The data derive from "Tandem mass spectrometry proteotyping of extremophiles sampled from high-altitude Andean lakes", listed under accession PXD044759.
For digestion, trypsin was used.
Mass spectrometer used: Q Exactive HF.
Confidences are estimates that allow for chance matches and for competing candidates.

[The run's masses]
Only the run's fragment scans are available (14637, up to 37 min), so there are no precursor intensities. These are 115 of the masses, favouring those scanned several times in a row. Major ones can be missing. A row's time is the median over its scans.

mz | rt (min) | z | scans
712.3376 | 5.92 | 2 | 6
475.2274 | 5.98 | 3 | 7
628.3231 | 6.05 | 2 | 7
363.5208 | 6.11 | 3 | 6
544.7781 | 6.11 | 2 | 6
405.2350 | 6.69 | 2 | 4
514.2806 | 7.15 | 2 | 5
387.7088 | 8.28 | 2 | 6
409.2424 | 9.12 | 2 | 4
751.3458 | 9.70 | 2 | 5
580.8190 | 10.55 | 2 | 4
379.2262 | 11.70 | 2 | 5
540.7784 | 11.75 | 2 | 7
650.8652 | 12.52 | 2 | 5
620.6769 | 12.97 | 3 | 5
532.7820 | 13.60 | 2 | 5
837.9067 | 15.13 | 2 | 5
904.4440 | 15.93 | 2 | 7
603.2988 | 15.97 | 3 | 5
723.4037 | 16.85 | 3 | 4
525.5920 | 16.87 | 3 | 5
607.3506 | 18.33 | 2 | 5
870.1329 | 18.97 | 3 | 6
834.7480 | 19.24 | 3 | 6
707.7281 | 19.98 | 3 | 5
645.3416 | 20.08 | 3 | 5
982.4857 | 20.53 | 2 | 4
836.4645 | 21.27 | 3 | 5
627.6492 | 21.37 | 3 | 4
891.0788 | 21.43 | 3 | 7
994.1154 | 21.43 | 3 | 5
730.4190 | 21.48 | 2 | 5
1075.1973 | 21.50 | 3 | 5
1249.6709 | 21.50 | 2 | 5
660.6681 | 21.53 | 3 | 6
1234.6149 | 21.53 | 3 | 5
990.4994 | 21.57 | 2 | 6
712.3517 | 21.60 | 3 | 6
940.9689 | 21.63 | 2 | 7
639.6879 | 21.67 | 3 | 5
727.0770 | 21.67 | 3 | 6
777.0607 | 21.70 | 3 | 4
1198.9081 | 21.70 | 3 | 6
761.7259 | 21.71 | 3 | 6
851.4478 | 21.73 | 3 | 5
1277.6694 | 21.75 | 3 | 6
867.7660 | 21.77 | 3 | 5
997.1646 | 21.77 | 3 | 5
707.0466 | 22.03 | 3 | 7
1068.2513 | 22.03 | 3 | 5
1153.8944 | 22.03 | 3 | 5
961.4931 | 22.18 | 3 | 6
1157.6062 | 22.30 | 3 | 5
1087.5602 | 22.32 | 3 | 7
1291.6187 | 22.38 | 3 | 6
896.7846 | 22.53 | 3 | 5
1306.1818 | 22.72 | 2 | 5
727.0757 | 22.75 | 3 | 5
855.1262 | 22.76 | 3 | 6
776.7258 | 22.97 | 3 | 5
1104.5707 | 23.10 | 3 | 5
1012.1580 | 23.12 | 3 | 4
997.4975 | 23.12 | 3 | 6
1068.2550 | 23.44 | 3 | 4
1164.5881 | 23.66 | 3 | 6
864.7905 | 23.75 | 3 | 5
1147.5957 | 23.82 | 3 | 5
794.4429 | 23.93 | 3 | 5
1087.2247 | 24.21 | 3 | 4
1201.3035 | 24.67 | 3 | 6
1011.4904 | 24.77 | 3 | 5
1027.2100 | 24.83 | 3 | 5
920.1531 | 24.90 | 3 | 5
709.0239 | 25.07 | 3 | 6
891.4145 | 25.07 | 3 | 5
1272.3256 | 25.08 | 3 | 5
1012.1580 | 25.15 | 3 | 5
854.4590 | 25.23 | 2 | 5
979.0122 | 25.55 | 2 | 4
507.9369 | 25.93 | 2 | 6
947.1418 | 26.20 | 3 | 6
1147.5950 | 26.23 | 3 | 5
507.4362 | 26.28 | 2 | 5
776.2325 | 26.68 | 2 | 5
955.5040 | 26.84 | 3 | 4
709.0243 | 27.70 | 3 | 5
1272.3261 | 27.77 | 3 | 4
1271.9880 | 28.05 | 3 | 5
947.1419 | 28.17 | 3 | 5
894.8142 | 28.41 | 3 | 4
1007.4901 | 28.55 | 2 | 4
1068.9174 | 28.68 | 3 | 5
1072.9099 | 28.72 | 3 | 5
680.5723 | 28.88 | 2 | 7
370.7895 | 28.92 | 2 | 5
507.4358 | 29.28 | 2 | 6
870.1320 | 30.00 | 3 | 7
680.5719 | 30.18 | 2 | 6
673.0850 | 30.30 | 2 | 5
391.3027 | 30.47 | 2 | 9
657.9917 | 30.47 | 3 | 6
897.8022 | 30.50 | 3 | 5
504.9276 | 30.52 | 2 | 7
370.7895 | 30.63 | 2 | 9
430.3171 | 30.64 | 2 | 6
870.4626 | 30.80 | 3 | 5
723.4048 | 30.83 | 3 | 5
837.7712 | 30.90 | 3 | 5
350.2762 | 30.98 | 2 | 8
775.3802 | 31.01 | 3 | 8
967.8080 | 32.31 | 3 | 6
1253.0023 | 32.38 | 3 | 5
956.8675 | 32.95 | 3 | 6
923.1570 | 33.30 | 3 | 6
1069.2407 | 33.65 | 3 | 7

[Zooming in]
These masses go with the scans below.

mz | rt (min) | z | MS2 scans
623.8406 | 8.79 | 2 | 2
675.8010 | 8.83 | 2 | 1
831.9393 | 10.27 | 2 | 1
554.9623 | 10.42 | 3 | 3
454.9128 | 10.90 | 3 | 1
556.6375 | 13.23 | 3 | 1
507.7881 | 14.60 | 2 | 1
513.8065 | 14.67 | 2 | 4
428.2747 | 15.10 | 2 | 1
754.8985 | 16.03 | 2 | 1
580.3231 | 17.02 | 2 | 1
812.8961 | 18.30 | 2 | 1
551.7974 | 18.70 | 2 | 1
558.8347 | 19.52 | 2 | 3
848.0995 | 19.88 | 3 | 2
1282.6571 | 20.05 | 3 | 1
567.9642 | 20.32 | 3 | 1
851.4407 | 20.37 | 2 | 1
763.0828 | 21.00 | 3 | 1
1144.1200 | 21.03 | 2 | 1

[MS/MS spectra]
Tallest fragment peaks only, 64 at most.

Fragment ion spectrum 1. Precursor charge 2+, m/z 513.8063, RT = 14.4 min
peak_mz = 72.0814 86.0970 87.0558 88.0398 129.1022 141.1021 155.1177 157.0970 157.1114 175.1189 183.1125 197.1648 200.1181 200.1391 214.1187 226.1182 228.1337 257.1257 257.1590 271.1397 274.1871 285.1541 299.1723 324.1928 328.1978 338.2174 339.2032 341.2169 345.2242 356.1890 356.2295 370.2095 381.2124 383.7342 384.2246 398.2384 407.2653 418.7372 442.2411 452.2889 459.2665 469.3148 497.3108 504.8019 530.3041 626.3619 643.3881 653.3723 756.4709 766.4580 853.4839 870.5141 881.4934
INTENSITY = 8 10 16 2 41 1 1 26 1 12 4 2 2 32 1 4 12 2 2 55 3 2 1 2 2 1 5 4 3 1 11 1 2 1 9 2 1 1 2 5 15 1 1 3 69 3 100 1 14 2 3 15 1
Best match: GVNILANAVR (99%)
Assignments:
m/z 72.08: imm(V)
m/z 86.10: imm(L/I)
m/z 87.06: imm(N)
m/z 129.10: a2
m/z 157.10: b2
m/z 175.12: y1
m/z 200.14: internal NI-28
m/z 214.12: internal VN
m/z 228.13: internal NI
m/z 257.13: internal ANA
m/z 257.16: y2-17
m/z 271.14: b3
m/z 274.19: y2
m/z 285.15: internal NAV
m/z 299.17: internal LAN
m/z 328.20: y3-17
m/z 341.22: internal NIL
m/z 345.22: y3
m/z 356.23: a4
m/z 370.21: internal LANA
m/z 384.22: b4
m/z 442.24: y4-17
m/z 459.27: y4
m/z 469.31: a5
m/z 497.31: b5
m/z 504.80: parent-18^2+
m/z 530.30: y5
m/z 626.36: y6-17
m/z 643.39: y6
m/z 756.47: y7
m/z 853.48: y8-17
m/z 870.51: y8

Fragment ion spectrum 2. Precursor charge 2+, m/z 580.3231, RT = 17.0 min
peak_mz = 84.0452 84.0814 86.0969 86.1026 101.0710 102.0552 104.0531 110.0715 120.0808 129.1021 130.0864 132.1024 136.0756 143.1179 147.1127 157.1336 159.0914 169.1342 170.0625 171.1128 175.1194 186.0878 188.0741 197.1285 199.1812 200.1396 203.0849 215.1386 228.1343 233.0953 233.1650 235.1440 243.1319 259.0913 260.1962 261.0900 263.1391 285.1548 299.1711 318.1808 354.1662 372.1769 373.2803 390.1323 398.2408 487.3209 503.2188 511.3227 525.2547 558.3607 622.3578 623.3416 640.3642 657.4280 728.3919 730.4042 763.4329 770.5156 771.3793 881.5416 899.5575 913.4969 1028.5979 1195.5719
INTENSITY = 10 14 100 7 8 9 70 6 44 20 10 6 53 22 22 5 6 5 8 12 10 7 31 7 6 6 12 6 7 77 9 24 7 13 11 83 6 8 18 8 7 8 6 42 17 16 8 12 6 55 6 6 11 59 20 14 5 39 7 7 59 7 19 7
Best match: MEELVANLIK (99%)
Assignments:
m/z 84.05: imm(E-18)
m/z 84.08: imm(K-17)
m/z 86.10: imm(L/I)
m/z 102.06: imm(E)
m/z 104.05: imm(M)
m/z 129.10: y1-18
m/z 130.09: y1-17
m/z 143.12: internal VA-28
m/z 147.11: y1
m/z 171.11: internal VA
m/z 186.09: internal AN
m/z 200.14: internal NL-28
m/z 215.14: internal EL-28
m/z 228.13: internal NL
m/z 233.10: a2
m/z 243.13: internal EL
m/z 259.09: internal EE
m/z 260.20: y2
m/z 261.09: b2
m/z 285.15: internal VAN
m/z 299.17: internal ANL
m/z 354.17: internal EEL-18
m/z 372.18: internal EEL
m/z 373.28: y3
m/z 390.13: b3
m/z 398.24: internal LVAN
m/z 487.32: y4
m/z 503.22: b4
m/z 558.36: y5
m/z 657.43: y6
m/z 770.52: y7
m/z 881.54: y8-18
m/z 899.56: y8
m/z 1028.60: y9

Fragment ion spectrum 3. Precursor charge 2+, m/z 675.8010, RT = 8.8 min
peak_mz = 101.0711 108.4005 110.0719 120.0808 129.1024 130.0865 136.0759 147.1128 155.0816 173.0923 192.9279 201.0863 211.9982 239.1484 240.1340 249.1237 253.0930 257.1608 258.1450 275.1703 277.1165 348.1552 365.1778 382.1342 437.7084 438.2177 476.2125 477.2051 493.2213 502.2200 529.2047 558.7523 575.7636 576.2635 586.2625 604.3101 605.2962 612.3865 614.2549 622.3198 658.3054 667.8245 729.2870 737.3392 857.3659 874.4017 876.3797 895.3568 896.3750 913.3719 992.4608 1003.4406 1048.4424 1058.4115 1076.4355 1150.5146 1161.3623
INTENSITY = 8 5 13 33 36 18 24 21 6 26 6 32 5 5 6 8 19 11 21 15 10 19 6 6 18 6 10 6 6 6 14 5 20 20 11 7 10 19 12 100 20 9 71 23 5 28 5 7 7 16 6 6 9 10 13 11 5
Best match: AEFEHDPSYQK (99%)
Assignments:
m/z 101.07: imm(Q)
m/z 110.07: imm(H)
m/z 120.08: imm(F)
m/z 129.10: y1-18
m/z 130.09: y1-17
m/z 136.08: imm(Y)
m/z 147.11: y1
m/z 173.09: a2
m/z 201.09: b2
m/z 249.12: internal EF-28
m/z 253.09: internal HD
m/z 257.16: y2-18
m/z 258.15: y2-17
m/z 275.17: y2
m/z 277.12: internal EF
m/z 348.16: b3
m/z 382.13: internal EHD
m/z 437.71: y7^2+
m/z 476.21: internal PSYQ
m/z 477.21: b4
m/z 493.22: y8-18^2+
m/z 502.22: y8^2+
m/z 529.20: internal FEHD
m/z 575.76: y9^2+
m/z 576.26: y9^2+ isotope
m/z 586.26: a5
m/z 604.31: y5-18
m/z 605.30: y5-17
m/z 614.25: b5
m/z 622.32: y5
m/z 729.29: b6
m/z 737.34: y6
m/z 857.37: y7-17
m/z 874.40: y7
m/z 895.36: b8-18
m/z 913.37: b8
m/z 1003.44: y8
m/z 1048.44: a9
m/z 1058.41: b9-18
m/z 1076.44: b9
m/z 1150.51: y9

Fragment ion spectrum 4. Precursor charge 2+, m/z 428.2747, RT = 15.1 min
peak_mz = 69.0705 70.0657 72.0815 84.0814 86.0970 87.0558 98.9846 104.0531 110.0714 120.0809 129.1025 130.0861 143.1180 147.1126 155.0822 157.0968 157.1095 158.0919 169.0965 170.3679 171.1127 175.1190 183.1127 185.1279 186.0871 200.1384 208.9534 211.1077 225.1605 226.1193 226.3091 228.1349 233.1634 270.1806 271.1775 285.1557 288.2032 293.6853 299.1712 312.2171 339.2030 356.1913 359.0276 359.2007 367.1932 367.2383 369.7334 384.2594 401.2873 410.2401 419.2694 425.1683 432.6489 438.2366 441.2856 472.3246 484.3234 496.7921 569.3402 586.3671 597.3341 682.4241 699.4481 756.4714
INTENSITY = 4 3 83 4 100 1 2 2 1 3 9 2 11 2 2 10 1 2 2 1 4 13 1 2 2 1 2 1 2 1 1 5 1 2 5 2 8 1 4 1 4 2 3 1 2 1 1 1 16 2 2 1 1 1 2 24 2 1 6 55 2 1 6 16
Best match: VGINALLR (99%)
Assignments:
m/z 72.08: imm(V)
m/z 86.10: imm(L/I)
m/z 87.06: imm(N)
m/z 129.10: a2
m/z 143.12: internal GI-28
m/z 157.10: b2
m/z 157.11: y1-18
m/z 158.09: y1-17
m/z 171.11: internal GI
m/z 175.12: y1
m/z 185.13: internal AL
m/z 186.09: internal NA
m/z 200.14: internal IN-28
m/z 228.13: internal IN
m/z 270.18: b3
m/z 271.18: y2-17
m/z 285.16: internal GIN
m/z 288.20: y2
m/z 293.69: y5^2+
m/z 299.17: internal INA
m/z 356.19: internal GINA
m/z 367.19: b4-17
m/z 384.26: y3-17
m/z 401.29: y3
m/z 419.27: parent-18^2+
m/z 438.24: b5-17
m/z 472.32: y4
m/z 569.34: y5-17
m/z 586.37: y5
m/z 682.42: y6-17
m/z 699.45: y6
m/z 756.47: y7

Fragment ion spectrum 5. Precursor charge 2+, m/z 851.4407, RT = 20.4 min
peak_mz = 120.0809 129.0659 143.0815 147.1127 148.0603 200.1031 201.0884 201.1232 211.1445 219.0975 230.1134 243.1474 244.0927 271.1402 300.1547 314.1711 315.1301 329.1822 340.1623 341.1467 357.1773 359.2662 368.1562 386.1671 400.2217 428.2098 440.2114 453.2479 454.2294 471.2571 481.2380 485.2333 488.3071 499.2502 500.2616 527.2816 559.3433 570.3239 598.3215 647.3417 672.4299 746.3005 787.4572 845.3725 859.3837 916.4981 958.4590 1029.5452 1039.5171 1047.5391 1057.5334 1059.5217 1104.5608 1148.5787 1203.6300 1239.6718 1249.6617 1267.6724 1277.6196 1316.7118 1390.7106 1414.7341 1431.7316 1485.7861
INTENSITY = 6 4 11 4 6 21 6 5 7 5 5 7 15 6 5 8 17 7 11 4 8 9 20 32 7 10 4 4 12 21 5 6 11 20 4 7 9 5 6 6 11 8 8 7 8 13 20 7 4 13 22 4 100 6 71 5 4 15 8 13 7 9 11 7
Best match: AAGADIVGMEDLAELVK (99%)
Assignments:
m/z 129.07: internal AG
m/z 143.08: b2
m/z 147.11: y1
m/z 200.10: b3
m/z 201.09: internal AE
m/z 243.15: a4
m/z 244.09: internal GAD
m/z 271.14: b4
m/z 300.15: internal ADI
m/z 314.17: internal LAE
m/z 315.13: internal AGAD
m/z 357.18: internal GADI
m/z 359.27: y3
m/z 368.16: b5-18
m/z 386.17: b5
m/z 471.26: a6
m/z 481.24: b6-18
m/z 488.31: y4
m/z 499.25: b6
m/z 559.34: y5
m/z 570.32: a7
m/z 598.32: b7
m/z 672.43: y6
m/z 787.46: y7
m/z 916.50: y8
m/z 1047.54: y9
m/z 1104.56: y10
m/z 1203.63: y11
m/z 1316.71: y12
m/z 1431.73: y13

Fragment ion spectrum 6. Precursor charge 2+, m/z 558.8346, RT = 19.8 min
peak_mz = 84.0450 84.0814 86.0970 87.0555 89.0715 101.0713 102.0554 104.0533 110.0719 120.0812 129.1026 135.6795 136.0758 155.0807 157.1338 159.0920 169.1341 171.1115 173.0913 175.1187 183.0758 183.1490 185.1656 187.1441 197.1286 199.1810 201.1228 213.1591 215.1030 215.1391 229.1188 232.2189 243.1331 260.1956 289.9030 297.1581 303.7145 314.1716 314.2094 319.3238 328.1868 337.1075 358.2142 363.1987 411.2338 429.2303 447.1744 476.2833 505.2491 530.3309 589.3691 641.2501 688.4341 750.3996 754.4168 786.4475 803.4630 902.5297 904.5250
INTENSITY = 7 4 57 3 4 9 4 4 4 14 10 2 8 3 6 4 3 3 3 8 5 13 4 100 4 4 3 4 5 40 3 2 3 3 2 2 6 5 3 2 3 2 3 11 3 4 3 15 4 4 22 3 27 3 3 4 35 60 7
Best match: TIVDVLLSTR (99%)
Assignments:
m/z 86.10: imm(L/I)
m/z 175.12: y1
m/z 185.17: internal IV-28
m/z 187.14: a2
m/z 197.13: b2-18
m/z 201.12: internal LS
m/z 213.16: internal IV
m/z 215.10: internal VD
m/z 215.14: b2
m/z 314.17: internal VDV
m/z 314.21: b3
m/z 328.19: internal IVD
m/z 363.20: y3
m/z 429.23: b4
m/z 476.28: y4
m/z 589.37: y5
m/z 688.43: y6
m/z 803.46: y7
m/z 902.53: y8

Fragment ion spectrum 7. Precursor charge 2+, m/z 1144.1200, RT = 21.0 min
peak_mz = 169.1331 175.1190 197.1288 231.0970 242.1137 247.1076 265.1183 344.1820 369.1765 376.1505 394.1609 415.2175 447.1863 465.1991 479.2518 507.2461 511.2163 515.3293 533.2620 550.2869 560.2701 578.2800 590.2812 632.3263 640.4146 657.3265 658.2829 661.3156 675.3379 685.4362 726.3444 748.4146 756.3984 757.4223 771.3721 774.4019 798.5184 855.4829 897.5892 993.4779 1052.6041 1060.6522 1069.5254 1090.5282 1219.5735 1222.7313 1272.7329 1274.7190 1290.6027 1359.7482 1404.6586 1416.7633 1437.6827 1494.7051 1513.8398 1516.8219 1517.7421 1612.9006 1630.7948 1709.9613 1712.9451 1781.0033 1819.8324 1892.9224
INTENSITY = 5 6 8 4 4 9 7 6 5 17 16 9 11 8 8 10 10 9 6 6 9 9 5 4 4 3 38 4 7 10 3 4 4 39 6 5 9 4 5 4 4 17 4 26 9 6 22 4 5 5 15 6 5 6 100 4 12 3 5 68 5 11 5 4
Best match: YTEIAPVPGSPDYVLGIINLR (99%)
Assignments:
m/z 169.13: internal PV-28
m/z 175.12: y1
m/z 197.13: internal PV
m/z 231.10: internal TE
m/z 242.11: internal PGS
m/z 247.11: b2-18
m/z 265.12: b2
m/z 344.18: internal TEI
m/z 376.15: b3-18
m/z 394.16: b3
m/z 415.22: internal TEIA
m/z 479.25: a4
m/z 507.25: b4
m/z 515.33: y4
m/z 550.29: a5
m/z 560.27: b5-18
m/z 578.28: b5
m/z 657.33: b6-18
m/z 675.34: b6
m/z 685.44: y6
m/z 748.41: y14-18^2+
m/z 756.40: b7-18
m/z 757.42: y14^2+
m/z 774.40: b7
m/z 798.52: y7
m/z 855.48: y16^2+
m/z 897.59: y8
m/z 1060.65: y9
m/z 1272.73: y11
m/z 1513.84: y14
m/z 1612.90: y15
m/z 1709.96: y16
m/z 1781.00: y17

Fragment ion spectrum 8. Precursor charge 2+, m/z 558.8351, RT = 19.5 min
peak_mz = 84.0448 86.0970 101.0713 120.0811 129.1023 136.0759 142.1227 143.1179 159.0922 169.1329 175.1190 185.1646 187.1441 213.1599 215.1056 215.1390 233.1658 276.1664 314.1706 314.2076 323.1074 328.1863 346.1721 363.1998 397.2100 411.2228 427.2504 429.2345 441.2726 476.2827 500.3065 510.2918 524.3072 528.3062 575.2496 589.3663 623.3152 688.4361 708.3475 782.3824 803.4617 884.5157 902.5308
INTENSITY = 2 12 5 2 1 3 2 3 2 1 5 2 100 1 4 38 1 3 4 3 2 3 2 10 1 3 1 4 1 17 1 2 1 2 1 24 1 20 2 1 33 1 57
Same precursor as scan 6 and at about the same time. The peaks in common include scan 6's b4, y1, y3, y4, y5, y6, y7 and y8.
Best match: TIVDVLLSTR (99%)
Assignments:
m/z 86.10: imm(L/I)
m/z 175.12: y1
m/z 185.16: internal IV-28
m/z 187.14: a2
m/z 213.16: internal IV
m/z 215.14: b2
m/z 276.17: y2
m/z 314.17: internal VDV
m/z 314.21: b3
m/z 328.19: internal IVD
m/z 346.17: y3-17
m/z 363.20: y3
m/z 411.22: b4-18
m/z 429.23: b4
m/z 441.27: internal DVLL
m/z 476.28: y4
m/z 500.31: a5
m/z 510.29: b5-18
m/z 528.31: b5
m/z 589.37: y5
m/z 688.44: y6
m/z 803.46: y7
m/z 884.52: y8-18
m/z 902.53: y8

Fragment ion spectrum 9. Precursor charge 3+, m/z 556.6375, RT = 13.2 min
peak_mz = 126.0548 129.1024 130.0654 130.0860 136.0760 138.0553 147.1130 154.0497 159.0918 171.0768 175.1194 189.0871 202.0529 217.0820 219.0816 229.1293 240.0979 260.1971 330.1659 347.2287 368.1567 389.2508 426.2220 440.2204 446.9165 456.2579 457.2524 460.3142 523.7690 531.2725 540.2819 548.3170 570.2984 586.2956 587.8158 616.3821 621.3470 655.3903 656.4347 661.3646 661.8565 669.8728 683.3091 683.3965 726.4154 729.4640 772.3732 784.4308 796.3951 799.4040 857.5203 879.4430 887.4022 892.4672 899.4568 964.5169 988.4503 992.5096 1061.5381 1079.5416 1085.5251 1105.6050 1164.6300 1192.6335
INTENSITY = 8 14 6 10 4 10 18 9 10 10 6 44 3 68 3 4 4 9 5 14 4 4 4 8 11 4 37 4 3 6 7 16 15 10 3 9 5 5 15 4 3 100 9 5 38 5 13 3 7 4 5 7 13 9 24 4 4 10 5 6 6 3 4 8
Best match: SELPENARDPVISLK (98%)
Assignments:
m/z 129.10: y1-18
m/z 130.09: y1-17
m/z 147.11: y1
m/z 189.09: a2
m/z 217.08: b2
m/z 260.20: y2
m/z 330.17: b3
m/z 347.23: y3
m/z 440.22: b8-18^2+
m/z 446.92: y12^3+
m/z 460.31: y4
m/z 548.32: y10-17^2+
m/z 621.35: y11^2+
m/z 656.43: y6
m/z 661.36: y12-17^2+
m/z 669.87: y12^2+
m/z 683.31: internal PENARD
m/z 726.42: y13^2+

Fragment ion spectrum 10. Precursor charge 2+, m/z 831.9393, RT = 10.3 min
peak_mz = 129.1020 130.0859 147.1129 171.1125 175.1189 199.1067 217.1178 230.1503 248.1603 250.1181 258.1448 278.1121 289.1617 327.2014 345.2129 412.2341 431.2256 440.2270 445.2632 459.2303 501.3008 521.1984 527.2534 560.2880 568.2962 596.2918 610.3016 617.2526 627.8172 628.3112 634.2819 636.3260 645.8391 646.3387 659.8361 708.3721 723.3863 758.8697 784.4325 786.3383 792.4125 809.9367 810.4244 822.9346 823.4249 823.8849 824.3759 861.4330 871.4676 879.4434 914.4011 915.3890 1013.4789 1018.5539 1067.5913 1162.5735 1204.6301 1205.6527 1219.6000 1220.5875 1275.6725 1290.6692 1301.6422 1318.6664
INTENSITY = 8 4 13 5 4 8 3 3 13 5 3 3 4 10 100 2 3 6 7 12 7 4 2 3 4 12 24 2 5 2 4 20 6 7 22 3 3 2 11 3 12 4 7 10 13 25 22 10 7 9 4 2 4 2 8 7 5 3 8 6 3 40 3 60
Best match: TSGGRHPVSPWGVPTK (99%)
Assignments:
m/z 129.10: y1-18
m/z 130.09: y1-17
m/z 147.11: y1
m/z 171.11: internal PT-28
m/z 199.11: internal PT
m/z 230.15: y2-18
m/z 248.16: y2
m/z 327.20: y3-18
m/z 345.21: y3
m/z 431.23: b9-18^2+
m/z 440.23: b9^2+
m/z 459.23: b5
m/z 501.30: y5
m/z 568.30: a6
m/z 596.29: b6
m/z 610.30: b12^2+
m/z 659.84: b13^2+
m/z 784.43: y7
m/z 792.41: b8
m/z 822.93: parent-18^2+
m/z 823.42: parent-17^2+
m/z 861.43: b9-18
m/z 871.47: y8
m/z 879.44: b9
m/z 1067.59: y10
m/z 1162.57: b11
m/z 1219.60: b12
m/z 1290.67: a13
m/z 1301.64: b13-17
m/z 1318.67: b13

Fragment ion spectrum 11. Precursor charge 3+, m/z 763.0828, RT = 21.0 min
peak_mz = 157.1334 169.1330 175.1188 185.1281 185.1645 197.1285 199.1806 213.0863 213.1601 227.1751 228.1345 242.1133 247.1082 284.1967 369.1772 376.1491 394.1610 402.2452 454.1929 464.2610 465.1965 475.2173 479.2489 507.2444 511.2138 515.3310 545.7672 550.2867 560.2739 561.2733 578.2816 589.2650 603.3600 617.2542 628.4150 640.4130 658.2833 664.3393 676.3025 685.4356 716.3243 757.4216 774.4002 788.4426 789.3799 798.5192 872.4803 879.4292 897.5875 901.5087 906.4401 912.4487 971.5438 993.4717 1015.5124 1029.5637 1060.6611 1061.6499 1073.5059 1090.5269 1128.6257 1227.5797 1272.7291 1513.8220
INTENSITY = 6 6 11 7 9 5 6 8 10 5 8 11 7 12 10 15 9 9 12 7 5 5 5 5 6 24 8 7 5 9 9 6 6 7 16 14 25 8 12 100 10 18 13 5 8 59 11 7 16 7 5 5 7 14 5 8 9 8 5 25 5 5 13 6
The same neutral mass as scan 7, in a different charge state and at about the same time. The peaks in common include scan 7's b7, y1, y4, y6, y7, y8, y11 and y14^2+.
Best match: YTEIAPVPGSPDYVLGIINLR (99%)
Assignments:
m/z 157.13: internal IA-28
m/z 169.13: internal PV-28
m/z 175.12: y1
m/z 185.13: internal IA
m/z 185.16: internal VL-28
m/z 197.13: internal PV
m/z 199.18: internal II-28
m/z 213.09: internal PD
m/z 213.16: internal VL
m/z 227.18: internal II
m/z 228.13: internal IN
m/z 242.11: internal PGS
m/z 247.11: b2-18
m/z 284.20: internal LGI
m/z 376.15: b3-18
m/z 394.16: b3
m/z 402.25: y3
m/z 454.19: internal PGSPD
m/z 475.22: internal PDYV
m/z 479.25: a4
m/z 507.24: b4
m/z 515.33: y4
m/z 550.29: a5
m/z 560.27: b5-18
m/z 578.28: b5
m/z 617.25: internal PGSPDY
m/z 628.42: y5
m/z 685.44: y6
m/z 757.42: y14^2+
m/z 774.40: b7
m/z 798.52: y7
m/z 897.59: y8
m/z 1015.51: b10
m/z 1227.58: b12
m/z 1272.73: y11

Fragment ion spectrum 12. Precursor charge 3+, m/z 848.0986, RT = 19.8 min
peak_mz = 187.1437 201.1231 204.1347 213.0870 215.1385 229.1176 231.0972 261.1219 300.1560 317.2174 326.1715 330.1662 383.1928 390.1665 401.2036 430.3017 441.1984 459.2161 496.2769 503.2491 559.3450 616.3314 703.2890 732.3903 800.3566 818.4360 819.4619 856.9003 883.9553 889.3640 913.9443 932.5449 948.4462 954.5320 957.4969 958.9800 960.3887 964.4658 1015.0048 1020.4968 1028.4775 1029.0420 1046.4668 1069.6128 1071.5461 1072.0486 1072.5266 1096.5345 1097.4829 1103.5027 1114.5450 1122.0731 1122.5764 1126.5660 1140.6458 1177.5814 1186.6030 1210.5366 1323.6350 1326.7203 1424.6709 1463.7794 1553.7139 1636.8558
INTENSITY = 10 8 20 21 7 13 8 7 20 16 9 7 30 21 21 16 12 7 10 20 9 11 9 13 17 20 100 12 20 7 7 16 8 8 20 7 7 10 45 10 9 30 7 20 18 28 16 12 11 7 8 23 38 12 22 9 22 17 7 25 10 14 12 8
Best match: AVETIDFMTAHWAHLPYELLGK (99%)
Assignments:
m/z 187.14: internal TI-28
m/z 201.12: internal VE-28
m/z 204.13: y2
m/z 213.09: internal ET-18
m/z 215.14: internal TI
m/z 229.12: internal VE
m/z 231.10: internal ET
m/z 261.12: internal PY
m/z 300.16: b3
m/z 317.22: y3
m/z 330.17: internal VET
m/z 383.19: b4-18
m/z 390.17: internal PYE
m/z 401.20: b4
m/z 430.30: y4
m/z 496.28: b5-18
m/z 503.25: internal LPYE
m/z 559.35: y5
m/z 616.33: internal PYELL
m/z 732.39: y12^2+
m/z 818.44: y14^2+
m/z 819.46: y7
m/z 883.96: y15^2+
m/z 932.54: y8
m/z 957.50: y16^2+
m/z 1015.00: y17^2+
m/z 1069.61: y9
m/z 1071.55: y18^2+
m/z 1072.05: y18^2+ isotope
m/z 1122.07: y19^2+
m/z 1122.58: y19^2+ isotope
m/z 1140.65: y10
m/z 1177.58: y20-18^2+
m/z 1326.72: y11
m/z 1463.78: y12

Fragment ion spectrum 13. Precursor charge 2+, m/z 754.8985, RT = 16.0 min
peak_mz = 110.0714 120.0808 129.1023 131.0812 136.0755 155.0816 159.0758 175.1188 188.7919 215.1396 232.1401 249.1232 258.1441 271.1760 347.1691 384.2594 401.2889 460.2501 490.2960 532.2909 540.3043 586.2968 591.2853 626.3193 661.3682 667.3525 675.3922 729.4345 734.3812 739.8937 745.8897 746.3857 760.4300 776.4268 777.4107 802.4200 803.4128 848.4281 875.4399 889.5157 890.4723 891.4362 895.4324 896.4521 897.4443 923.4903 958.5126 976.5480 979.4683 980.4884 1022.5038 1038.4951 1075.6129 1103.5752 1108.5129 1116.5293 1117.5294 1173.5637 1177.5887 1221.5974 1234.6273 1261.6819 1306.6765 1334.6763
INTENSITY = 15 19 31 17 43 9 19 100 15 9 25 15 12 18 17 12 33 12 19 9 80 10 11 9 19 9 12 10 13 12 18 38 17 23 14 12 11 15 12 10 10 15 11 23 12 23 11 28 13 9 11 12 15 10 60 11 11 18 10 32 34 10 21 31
Best match: SAVGDRYVMELLR (99%)
Assignments:
m/z 131.08: a2
m/z 136.08: imm(Y)
m/z 159.08: b2
m/z 175.12: y1
m/z 258.14: b3
m/z 271.18: y2-17
m/z 384.26: y3-17
m/z 401.29: y3
m/z 540.30: y8^2+
m/z 586.30: b6
m/z 626.32: y10^2+
m/z 661.37: y5
m/z 667.35: y11-17^2+
m/z 745.89: parent-18^2+
m/z 746.39: parent-17^2+
m/z 760.43: y6
m/z 848.43: b8
m/z 923.49: y7
m/z 979.47: b9
m/z 1108.51: b10
m/z 1177.59: y9-17
m/z 1221.60: b11
m/z 1234.63: y10-17
m/z 1306.68: a12
m/z 1334.68: b12

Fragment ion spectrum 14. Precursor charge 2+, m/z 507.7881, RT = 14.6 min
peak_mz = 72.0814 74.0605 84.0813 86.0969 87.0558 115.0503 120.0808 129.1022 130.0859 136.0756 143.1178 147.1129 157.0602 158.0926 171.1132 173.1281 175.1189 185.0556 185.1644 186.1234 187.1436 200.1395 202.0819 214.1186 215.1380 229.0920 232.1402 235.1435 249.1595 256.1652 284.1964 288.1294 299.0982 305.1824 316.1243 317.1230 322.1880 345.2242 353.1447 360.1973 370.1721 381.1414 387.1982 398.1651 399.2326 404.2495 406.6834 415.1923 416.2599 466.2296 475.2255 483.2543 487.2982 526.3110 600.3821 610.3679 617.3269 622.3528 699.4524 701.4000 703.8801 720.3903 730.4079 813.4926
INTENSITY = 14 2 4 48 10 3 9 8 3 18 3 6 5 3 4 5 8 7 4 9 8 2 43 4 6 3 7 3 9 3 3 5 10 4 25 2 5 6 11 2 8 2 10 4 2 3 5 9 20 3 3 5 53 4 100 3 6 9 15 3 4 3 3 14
Best match: SNNVLAALGR (99%)
Assignments:
m/z 72.08: imm(V)
m/z 86.10: imm(L/I)
m/z 87.06: imm(N)
m/z 143.12: internal LG-28
m/z 158.09: y1-17
m/z 171.11: internal LG
m/z 175.12: y1
m/z 185.06: b2-17
m/z 186.12: internal NV-28
m/z 202.08: b2
m/z 214.12: internal NV
m/z 229.09: internal NN
m/z 232.14: y2
m/z 256.17: internal LAA
m/z 284.20: internal VLA
m/z 288.13: a3
m/z 299.10: b3-17
m/z 316.12: b3
m/z 345.22: y3
m/z 387.20: a4
m/z 398.17: b4-17
m/z 399.23: y4-17
m/z 415.19: b4
m/z 416.26: y4
m/z 487.30: y5
m/z 600.38: y6
m/z 699.45: y7
m/z 813.49: y8

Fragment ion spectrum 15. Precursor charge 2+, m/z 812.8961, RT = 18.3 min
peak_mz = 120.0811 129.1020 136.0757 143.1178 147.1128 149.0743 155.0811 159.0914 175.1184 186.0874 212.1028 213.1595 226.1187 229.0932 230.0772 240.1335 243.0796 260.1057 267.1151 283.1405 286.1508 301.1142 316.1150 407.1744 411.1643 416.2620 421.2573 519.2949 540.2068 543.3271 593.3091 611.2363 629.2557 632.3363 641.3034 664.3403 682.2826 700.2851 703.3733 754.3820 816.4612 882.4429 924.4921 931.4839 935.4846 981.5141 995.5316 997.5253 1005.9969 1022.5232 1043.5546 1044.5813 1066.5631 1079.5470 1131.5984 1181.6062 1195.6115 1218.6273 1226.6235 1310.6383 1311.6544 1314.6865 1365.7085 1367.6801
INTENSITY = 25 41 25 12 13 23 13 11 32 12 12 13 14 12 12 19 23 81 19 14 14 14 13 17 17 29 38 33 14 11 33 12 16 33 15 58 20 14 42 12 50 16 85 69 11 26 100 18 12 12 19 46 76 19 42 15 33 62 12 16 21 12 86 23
Best match: AGAGGDEAAIFAGDVFR with an M+1 precursor (99%)
Assignments:
m/z 120.08: imm(F)
m/z 175.12: y1
m/z 186.09: internal GAG
m/z 230.08: internal GGD
m/z 301.11: internal AGGD
m/z 316.12: internal DEA
m/z 411.16: b6-18
m/z 421.26: y3
m/z 540.21: b7-18
m/z 593.31: y5
m/z 611.24: b8-18
m/z 629.26: b8
m/z 664.34: y6
m/z 682.28: b9-18
m/z 700.29: b9
m/z 924.49: y8
m/z 995.53: y9
m/z 1066.56: y10
m/z 1195.61: y11
m/z 1310.64: y12
m/z 1367.68: y13

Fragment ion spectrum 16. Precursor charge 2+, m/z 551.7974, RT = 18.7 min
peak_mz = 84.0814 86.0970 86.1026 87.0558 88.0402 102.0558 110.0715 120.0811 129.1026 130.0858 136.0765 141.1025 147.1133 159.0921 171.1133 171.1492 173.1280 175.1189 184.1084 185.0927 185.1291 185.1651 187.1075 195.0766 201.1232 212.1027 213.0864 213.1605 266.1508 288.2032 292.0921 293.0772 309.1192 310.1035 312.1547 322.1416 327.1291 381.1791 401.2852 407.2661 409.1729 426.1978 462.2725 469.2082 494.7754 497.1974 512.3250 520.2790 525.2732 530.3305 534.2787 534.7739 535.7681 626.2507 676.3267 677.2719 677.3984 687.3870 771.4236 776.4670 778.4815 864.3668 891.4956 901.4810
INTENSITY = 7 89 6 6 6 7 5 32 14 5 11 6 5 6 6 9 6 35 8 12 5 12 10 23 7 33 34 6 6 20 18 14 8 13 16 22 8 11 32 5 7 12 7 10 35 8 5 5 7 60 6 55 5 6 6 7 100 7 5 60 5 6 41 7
Best match: NPDVFELLR (99%)
Assignments:
m/z 86.10: imm(L/I)
m/z 87.06: a1
m/z 88.04: imm(D)
m/z 102.06: imm(E)
m/z 120.08: imm(F)
m/z 175.12: y1
m/z 184.11: a2
m/z 185.09: internal PD-28
m/z 195.08: b2-17
m/z 212.10: b2
m/z 213.09: internal PD
m/z 288.20: y2
m/z 309.12: b3-18
m/z 310.10: b3-17
m/z 312.15: internal PDV
m/z 327.13: b3
m/z 401.29: y3
m/z 409.17: b4-17
m/z 426.20: b4
m/z 494.78: y8^2+
m/z 530.33: y4
m/z 677.40: y5
m/z 776.47: y6
m/z 891.50: y7

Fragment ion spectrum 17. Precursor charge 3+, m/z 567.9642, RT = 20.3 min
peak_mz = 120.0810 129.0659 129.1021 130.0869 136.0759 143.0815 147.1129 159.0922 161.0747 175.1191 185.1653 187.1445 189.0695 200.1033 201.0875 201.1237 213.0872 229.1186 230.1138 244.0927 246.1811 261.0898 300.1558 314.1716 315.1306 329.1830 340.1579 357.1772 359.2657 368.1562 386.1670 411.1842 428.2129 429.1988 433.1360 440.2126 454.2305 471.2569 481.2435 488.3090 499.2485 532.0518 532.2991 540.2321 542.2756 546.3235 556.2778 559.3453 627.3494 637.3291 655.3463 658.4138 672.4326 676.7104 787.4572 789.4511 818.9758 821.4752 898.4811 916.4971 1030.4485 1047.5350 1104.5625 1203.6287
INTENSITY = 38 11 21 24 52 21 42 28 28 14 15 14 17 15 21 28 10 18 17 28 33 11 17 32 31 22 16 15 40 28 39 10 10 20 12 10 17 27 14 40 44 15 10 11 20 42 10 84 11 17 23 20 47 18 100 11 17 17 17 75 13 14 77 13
Same neutral mass as scan 5, in a different charge state and at about the same time. Shared peaks include scan 5's y4, y5, y6, y7, y8, y9, y10 and y11.
Best match: AAGADIVGMEDLAELVK (99%)
Assignments:
m/z 129.07: internal AG
m/z 129.10: y1-18
m/z 130.09: y1-17
m/z 143.08: b2
m/z 147.11: y1
m/z 161.07: internal GM-28
m/z 189.07: internal GM
m/z 200.10: b3
m/z 201.09: internal AE
m/z 201.12: internal DI-28
m/z 229.12: internal DI
m/z 244.09: internal GAD
m/z 246.18: y2
m/z 261.09: internal ME
m/z 300.16: internal ADI
m/z 314.17: internal LAE
m/z 315.13: internal AGAD
m/z 357.18: internal GADI
m/z 359.27: y3
m/z 368.16: b5-18
m/z 386.17: b5
m/z 429.20: internal EDLA
m/z 433.14: internal GMED
m/z 471.26: a6
m/z 481.24: b6-18
m/z 488.31: y4
m/z 499.25: b6
m/z 559.35: y5
m/z 627.35: a8
m/z 637.33: b8-18
m/z 655.35: b8
m/z 672.43: y6
m/z 787.46: y7
m/z 898.48: y8-18
m/z 916.50: y8
m/z 1030.45: b11
m/z 1047.54: y9
m/z 1104.56: y10
m/z 1203.63: y11

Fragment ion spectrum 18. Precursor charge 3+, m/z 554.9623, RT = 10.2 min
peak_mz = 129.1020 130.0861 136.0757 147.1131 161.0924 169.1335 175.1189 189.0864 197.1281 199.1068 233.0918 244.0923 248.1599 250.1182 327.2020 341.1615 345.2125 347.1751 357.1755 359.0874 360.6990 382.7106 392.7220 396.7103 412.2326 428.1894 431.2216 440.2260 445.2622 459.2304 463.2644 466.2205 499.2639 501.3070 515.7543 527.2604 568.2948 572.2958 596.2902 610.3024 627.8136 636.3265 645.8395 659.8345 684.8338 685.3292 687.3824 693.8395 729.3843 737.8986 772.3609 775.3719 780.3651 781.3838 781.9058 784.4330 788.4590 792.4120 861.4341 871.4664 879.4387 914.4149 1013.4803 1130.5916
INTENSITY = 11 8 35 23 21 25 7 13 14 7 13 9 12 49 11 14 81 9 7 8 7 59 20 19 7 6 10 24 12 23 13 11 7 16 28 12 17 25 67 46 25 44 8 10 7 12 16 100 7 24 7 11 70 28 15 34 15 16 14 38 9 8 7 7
The same neutral mass as scan 10, in a different charge state and at about the same time. Shared peaks include scan 10's b12^2+, b13^2+, y1, y2, y3, y5, y7 and y8.
Best match: TSGGRHPVSPWGVPTK (99%)
Assignments:
m/z 129.10: y1-18
m/z 130.09: y1-17
m/z 147.11: y1
m/z 161.09: a2
m/z 169.13: internal PV-28
m/z 189.09: b2
m/z 197.13: internal PV
m/z 199.11: internal PT
m/z 248.16: y2
m/z 327.20: y3-18
m/z 341.16: internal PWG
m/z 345.21: y3
m/z 347.18: b7^2+
m/z 392.72: y7^2+
m/z 396.71: b8^2+
m/z 428.19: internal SPWG
m/z 431.22: b9-18^2+
m/z 440.23: b9^2+
m/z 459.23: b5
m/z 501.31: y5
m/z 568.29: a6
m/z 596.29: b6
m/z 610.30: b12^2+
m/z 659.83: b13^2+
m/z 687.38: y6
m/z 729.38: y14-17^2+
m/z 737.90: y14^2+
m/z 784.43: y7
m/z 792.41: b8
m/z 861.43: b9-18
m/z 871.47: y8
m/z 879.44: b9

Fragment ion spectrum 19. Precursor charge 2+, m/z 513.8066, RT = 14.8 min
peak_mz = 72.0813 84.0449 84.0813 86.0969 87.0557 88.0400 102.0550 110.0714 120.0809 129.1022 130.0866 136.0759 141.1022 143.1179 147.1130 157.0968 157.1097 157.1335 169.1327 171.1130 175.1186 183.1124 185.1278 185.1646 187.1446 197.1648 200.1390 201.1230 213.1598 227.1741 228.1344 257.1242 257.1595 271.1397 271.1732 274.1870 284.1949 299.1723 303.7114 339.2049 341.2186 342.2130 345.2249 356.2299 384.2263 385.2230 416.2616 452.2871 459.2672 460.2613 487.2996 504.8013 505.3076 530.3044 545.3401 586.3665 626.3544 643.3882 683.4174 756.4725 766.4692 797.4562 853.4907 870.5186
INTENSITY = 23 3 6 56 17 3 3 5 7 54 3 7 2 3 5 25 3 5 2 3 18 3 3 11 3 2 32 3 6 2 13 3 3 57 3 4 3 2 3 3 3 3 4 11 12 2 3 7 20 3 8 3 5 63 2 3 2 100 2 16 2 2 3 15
Same precursor as scan 1 and at about the same time. The peaks in common include scan 1's y1, y2, y3, y4, y5, y6, y7 and y8.
Best match: GVNILANAVR (99%)
Assignments:
m/z 72.08: imm(V)
m/z 86.10: imm(L/I)
m/z 87.06: imm(N)
m/z 129.10: a2
m/z 143.12: internal AV-28
m/z 157.10: b2
m/z 157.11: y1-18
m/z 157.13: internal LA-28
m/z 171.11: internal AV
m/z 175.12: y1
m/z 185.13: internal LA
m/z 200.14: internal NI-28
m/z 227.17: internal IL
m/z 228.13: internal NI
m/z 257.12: internal ANA
m/z 257.16: y2-17
m/z 271.14: b3
m/z 274.19: y2
m/z 299.17: internal LAN
m/z 341.22: internal NIL
m/z 345.22: y3
m/z 356.23: a4
m/z 384.23: b4
m/z 459.27: y4
m/z 504.80: parent-18^2+
m/z 530.30: y5
m/z 643.39: y6
m/z 756.47: y7
m/z 853.49: y8-17
m/z 870.52: y8

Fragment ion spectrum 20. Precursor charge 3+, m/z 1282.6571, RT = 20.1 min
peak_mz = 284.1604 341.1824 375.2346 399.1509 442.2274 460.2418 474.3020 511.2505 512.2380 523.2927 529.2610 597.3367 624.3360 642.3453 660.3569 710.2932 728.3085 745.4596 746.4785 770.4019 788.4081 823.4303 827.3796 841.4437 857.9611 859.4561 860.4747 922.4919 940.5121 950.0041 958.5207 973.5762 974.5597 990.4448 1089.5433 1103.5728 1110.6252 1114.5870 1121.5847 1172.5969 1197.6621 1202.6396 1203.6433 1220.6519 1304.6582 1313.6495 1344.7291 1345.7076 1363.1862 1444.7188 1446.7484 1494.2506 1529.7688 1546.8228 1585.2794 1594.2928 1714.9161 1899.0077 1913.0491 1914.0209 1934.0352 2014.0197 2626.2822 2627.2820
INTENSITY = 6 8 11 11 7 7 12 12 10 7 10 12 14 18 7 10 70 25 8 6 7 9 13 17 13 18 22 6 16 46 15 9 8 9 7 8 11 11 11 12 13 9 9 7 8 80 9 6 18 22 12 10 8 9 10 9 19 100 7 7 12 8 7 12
Best match: TGSITSIQAVYVPADDLTDPSPATTFSHLDATVVLSR (99%)
Assignments:
m/z 341.18: b4-18
m/z 375.23: y3
m/z 399.15: internal PADD
m/z 442.23: b5-18
m/z 460.24: b5
m/z 474.30: y4
m/z 512.24: internal PADDL
m/z 529.26: b6-18
m/z 642.35: b7-18
m/z 660.36: b7
m/z 745.46: y7
m/z 770.40: b8-18
m/z 788.41: b8
m/z 841.44: b9-18
m/z 857.96: y16^2+
m/z 859.46: b9
m/z 860.47: y8
m/z 940.51: b10-18
m/z 950.00: y18^2+
m/z 958.52: b10
m/z 973.58: y9
m/z 1103.57: b11-18
m/z 1110.63: y10
m/z 1114.59: y21^2+
m/z 1121.58: b11
m/z 1197.66: y11
m/z 1202.64: b12-18
m/z 1203.64: b12-17
m/z 1220.65: b12
m/z 1304.66: y25-18^2+
m/z 1313.65: y25^2+
m/z 1344.73: y12
m/z 1363.19: y26^2+
m/z 1444.72: y27^2+
m/z 1494.25: y28^2+
m/z 1529.77: y29^2+
m/z 1546.82: y14
m/z 1585.28: y30-17^2+
m/z 1714.92: y16
m/z 1899.01: y18
m/z 2014.02: y19
m/z 2626.28: y25
m/z 2627.28: y25 isotope

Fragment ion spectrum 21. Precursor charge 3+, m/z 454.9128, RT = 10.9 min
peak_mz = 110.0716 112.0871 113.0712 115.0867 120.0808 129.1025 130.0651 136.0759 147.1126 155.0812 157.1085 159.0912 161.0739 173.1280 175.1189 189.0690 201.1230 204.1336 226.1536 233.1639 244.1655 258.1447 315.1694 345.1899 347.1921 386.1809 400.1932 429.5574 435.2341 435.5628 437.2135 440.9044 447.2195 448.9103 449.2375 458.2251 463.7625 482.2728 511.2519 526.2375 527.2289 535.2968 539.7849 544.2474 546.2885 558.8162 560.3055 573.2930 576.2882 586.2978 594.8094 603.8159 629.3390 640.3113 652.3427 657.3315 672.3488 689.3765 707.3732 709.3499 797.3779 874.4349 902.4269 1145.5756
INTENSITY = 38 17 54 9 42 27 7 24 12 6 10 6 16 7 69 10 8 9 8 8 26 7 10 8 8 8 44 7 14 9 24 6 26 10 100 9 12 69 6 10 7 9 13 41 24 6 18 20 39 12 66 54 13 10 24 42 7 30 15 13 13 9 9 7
Best match: RQDGSLIRFDR (99%)
Assignments:
m/z 112.09: imm(R-17)
m/z 120.08: imm(F)
m/z 157.11: y1-18
m/z 173.13: internal SL-28
m/z 175.12: y1
m/z 201.12: internal SL
m/z 258.14: internal GSL
m/z 345.19: y5-17^2+
m/z 400.19: b3
m/z 437.21: y3
m/z 448.91: parent-18^3+
m/z 449.24: parent-17^3+
m/z 463.76: b8^2+
m/z 482.27: y8^2+
m/z 526.24: b5-18
m/z 539.78: y9^2+
m/z 544.25: b5
m/z 576.29: y4-17
m/z 586.30: b10-17^2+
m/z 594.81: b10^2+
m/z 603.82: y10^2+
m/z 629.34: a6
m/z 640.31: b6-17
m/z 657.33: b6
m/z 689.38: y5-17

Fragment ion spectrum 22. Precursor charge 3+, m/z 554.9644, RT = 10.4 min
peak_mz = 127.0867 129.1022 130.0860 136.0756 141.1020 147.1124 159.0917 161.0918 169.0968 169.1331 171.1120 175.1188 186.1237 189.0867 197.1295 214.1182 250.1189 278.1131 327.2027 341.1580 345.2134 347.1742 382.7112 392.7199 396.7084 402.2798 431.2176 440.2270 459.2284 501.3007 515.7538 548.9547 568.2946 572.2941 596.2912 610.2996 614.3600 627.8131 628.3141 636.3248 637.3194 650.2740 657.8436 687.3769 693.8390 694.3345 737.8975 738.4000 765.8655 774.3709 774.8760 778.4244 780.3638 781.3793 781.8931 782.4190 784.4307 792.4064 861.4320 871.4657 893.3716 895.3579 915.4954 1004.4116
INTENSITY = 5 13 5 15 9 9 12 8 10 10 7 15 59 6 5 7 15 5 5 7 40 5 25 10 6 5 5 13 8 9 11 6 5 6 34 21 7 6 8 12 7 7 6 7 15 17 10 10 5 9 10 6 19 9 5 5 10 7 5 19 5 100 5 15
The same precursor as scan 18 and at about the same time. Recurring here: that scan's y1, y3, y5, y6, y7, y7^2+, y8 and y14^2+.
Best match: TSGGRHPVSPWGVPTK (99%)
Assignments:
m/z 129.10: y1-18
m/z 130.09: y1-17
m/z 147.11: y1
m/z 159.09: imm(W)
m/z 161.09: a2
m/z 189.09: b2
m/z 327.20: y3-18
m/z 341.16: internal PWG
m/z 345.21: y3
m/z 347.17: b7^2+
m/z 392.72: y7^2+
m/z 396.71: b8^2+
m/z 431.22: b9-18^2+
m/z 440.23: b9^2+
m/z 459.23: b5
m/z 501.30: y5
m/z 548.95: parent-18^3+
m/z 568.29: a6
m/z 596.29: b6
m/z 610.30: b12^2+
m/z 687.38: y6
m/z 737.90: y14^2+
m/z 738.40: y14^2+ isotope
m/z 784.43: y7
m/z 792.41: b8
m/z 861.43: b9-18
m/z 871.47: y8

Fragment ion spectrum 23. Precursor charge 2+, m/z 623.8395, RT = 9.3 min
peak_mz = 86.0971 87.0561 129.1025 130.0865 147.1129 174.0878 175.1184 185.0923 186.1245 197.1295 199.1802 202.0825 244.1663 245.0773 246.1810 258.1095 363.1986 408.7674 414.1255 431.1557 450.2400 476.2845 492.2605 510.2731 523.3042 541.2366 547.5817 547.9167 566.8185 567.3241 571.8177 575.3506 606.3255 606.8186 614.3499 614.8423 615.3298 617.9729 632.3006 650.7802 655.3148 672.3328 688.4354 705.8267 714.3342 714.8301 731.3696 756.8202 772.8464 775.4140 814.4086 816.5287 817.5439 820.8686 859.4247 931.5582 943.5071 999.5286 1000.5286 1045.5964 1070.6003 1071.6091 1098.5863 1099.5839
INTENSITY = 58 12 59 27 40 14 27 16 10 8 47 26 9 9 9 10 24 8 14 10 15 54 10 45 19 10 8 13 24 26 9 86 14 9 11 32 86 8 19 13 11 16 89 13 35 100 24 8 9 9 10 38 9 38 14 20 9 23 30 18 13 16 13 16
Best match: NSDNKIVITSR (95%)
Assignments:
m/z 86.10: imm(L/I)
m/z 87.06: a1
m/z 174.09: a2
m/z 175.12: y1
m/z 202.08: b2
m/z 363.20: y3
m/z 408.77: y7^2+
m/z 414.13: b4-17
m/z 431.16: b4
m/z 476.28: y4
m/z 523.30: y9^2+
m/z 541.24: b5-18
m/z 566.82: y10^2+
m/z 567.32: y10^2+ isotope
m/z 575.35: y5
m/z 614.84: parent-18^2+
m/z 615.33: parent-17^2+
m/z 672.33: b6
m/z 688.44: y6
m/z 816.53: y7
m/z 1045.60: y9

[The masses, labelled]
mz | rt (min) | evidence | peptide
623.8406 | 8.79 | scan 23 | NSDNKIVITSR
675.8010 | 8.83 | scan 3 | AEFEHDPSYQK
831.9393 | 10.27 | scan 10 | TSGGRHPVSPWGVPTK
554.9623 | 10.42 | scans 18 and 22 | TSGGRHPVSPWGVPTK
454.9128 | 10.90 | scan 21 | RQDGSLIRFDR
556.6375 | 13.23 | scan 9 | SELPENARDPVISLK
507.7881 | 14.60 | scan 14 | SNNVLAALGR
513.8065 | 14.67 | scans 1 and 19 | GVNILANAVR
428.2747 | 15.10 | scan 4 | VGINALLR
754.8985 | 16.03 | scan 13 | SAVGDRYVMELLR
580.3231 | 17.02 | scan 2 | MEELVANLIK
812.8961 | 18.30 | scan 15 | AGAGGDEAAIFAGDVFR with an M+1 precursor
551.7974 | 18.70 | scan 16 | NPDVFELLR
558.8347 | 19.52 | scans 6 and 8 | TIVDVLLSTR
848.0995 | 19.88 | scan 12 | AVETIDFMTAHWAHLPYELLGK
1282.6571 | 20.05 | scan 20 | TGSITSIQAVYVPADDLTDPSPATTFSHLDATVVLSR
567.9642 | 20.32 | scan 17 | AAGADIVGMEDLAELVK
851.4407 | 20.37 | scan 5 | AAGADIVGMEDLAELVK
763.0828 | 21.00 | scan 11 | YTEIAPVPGSPDYVLGIINLR
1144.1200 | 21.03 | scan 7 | YTEIAPVPGSPDYVLGIINLR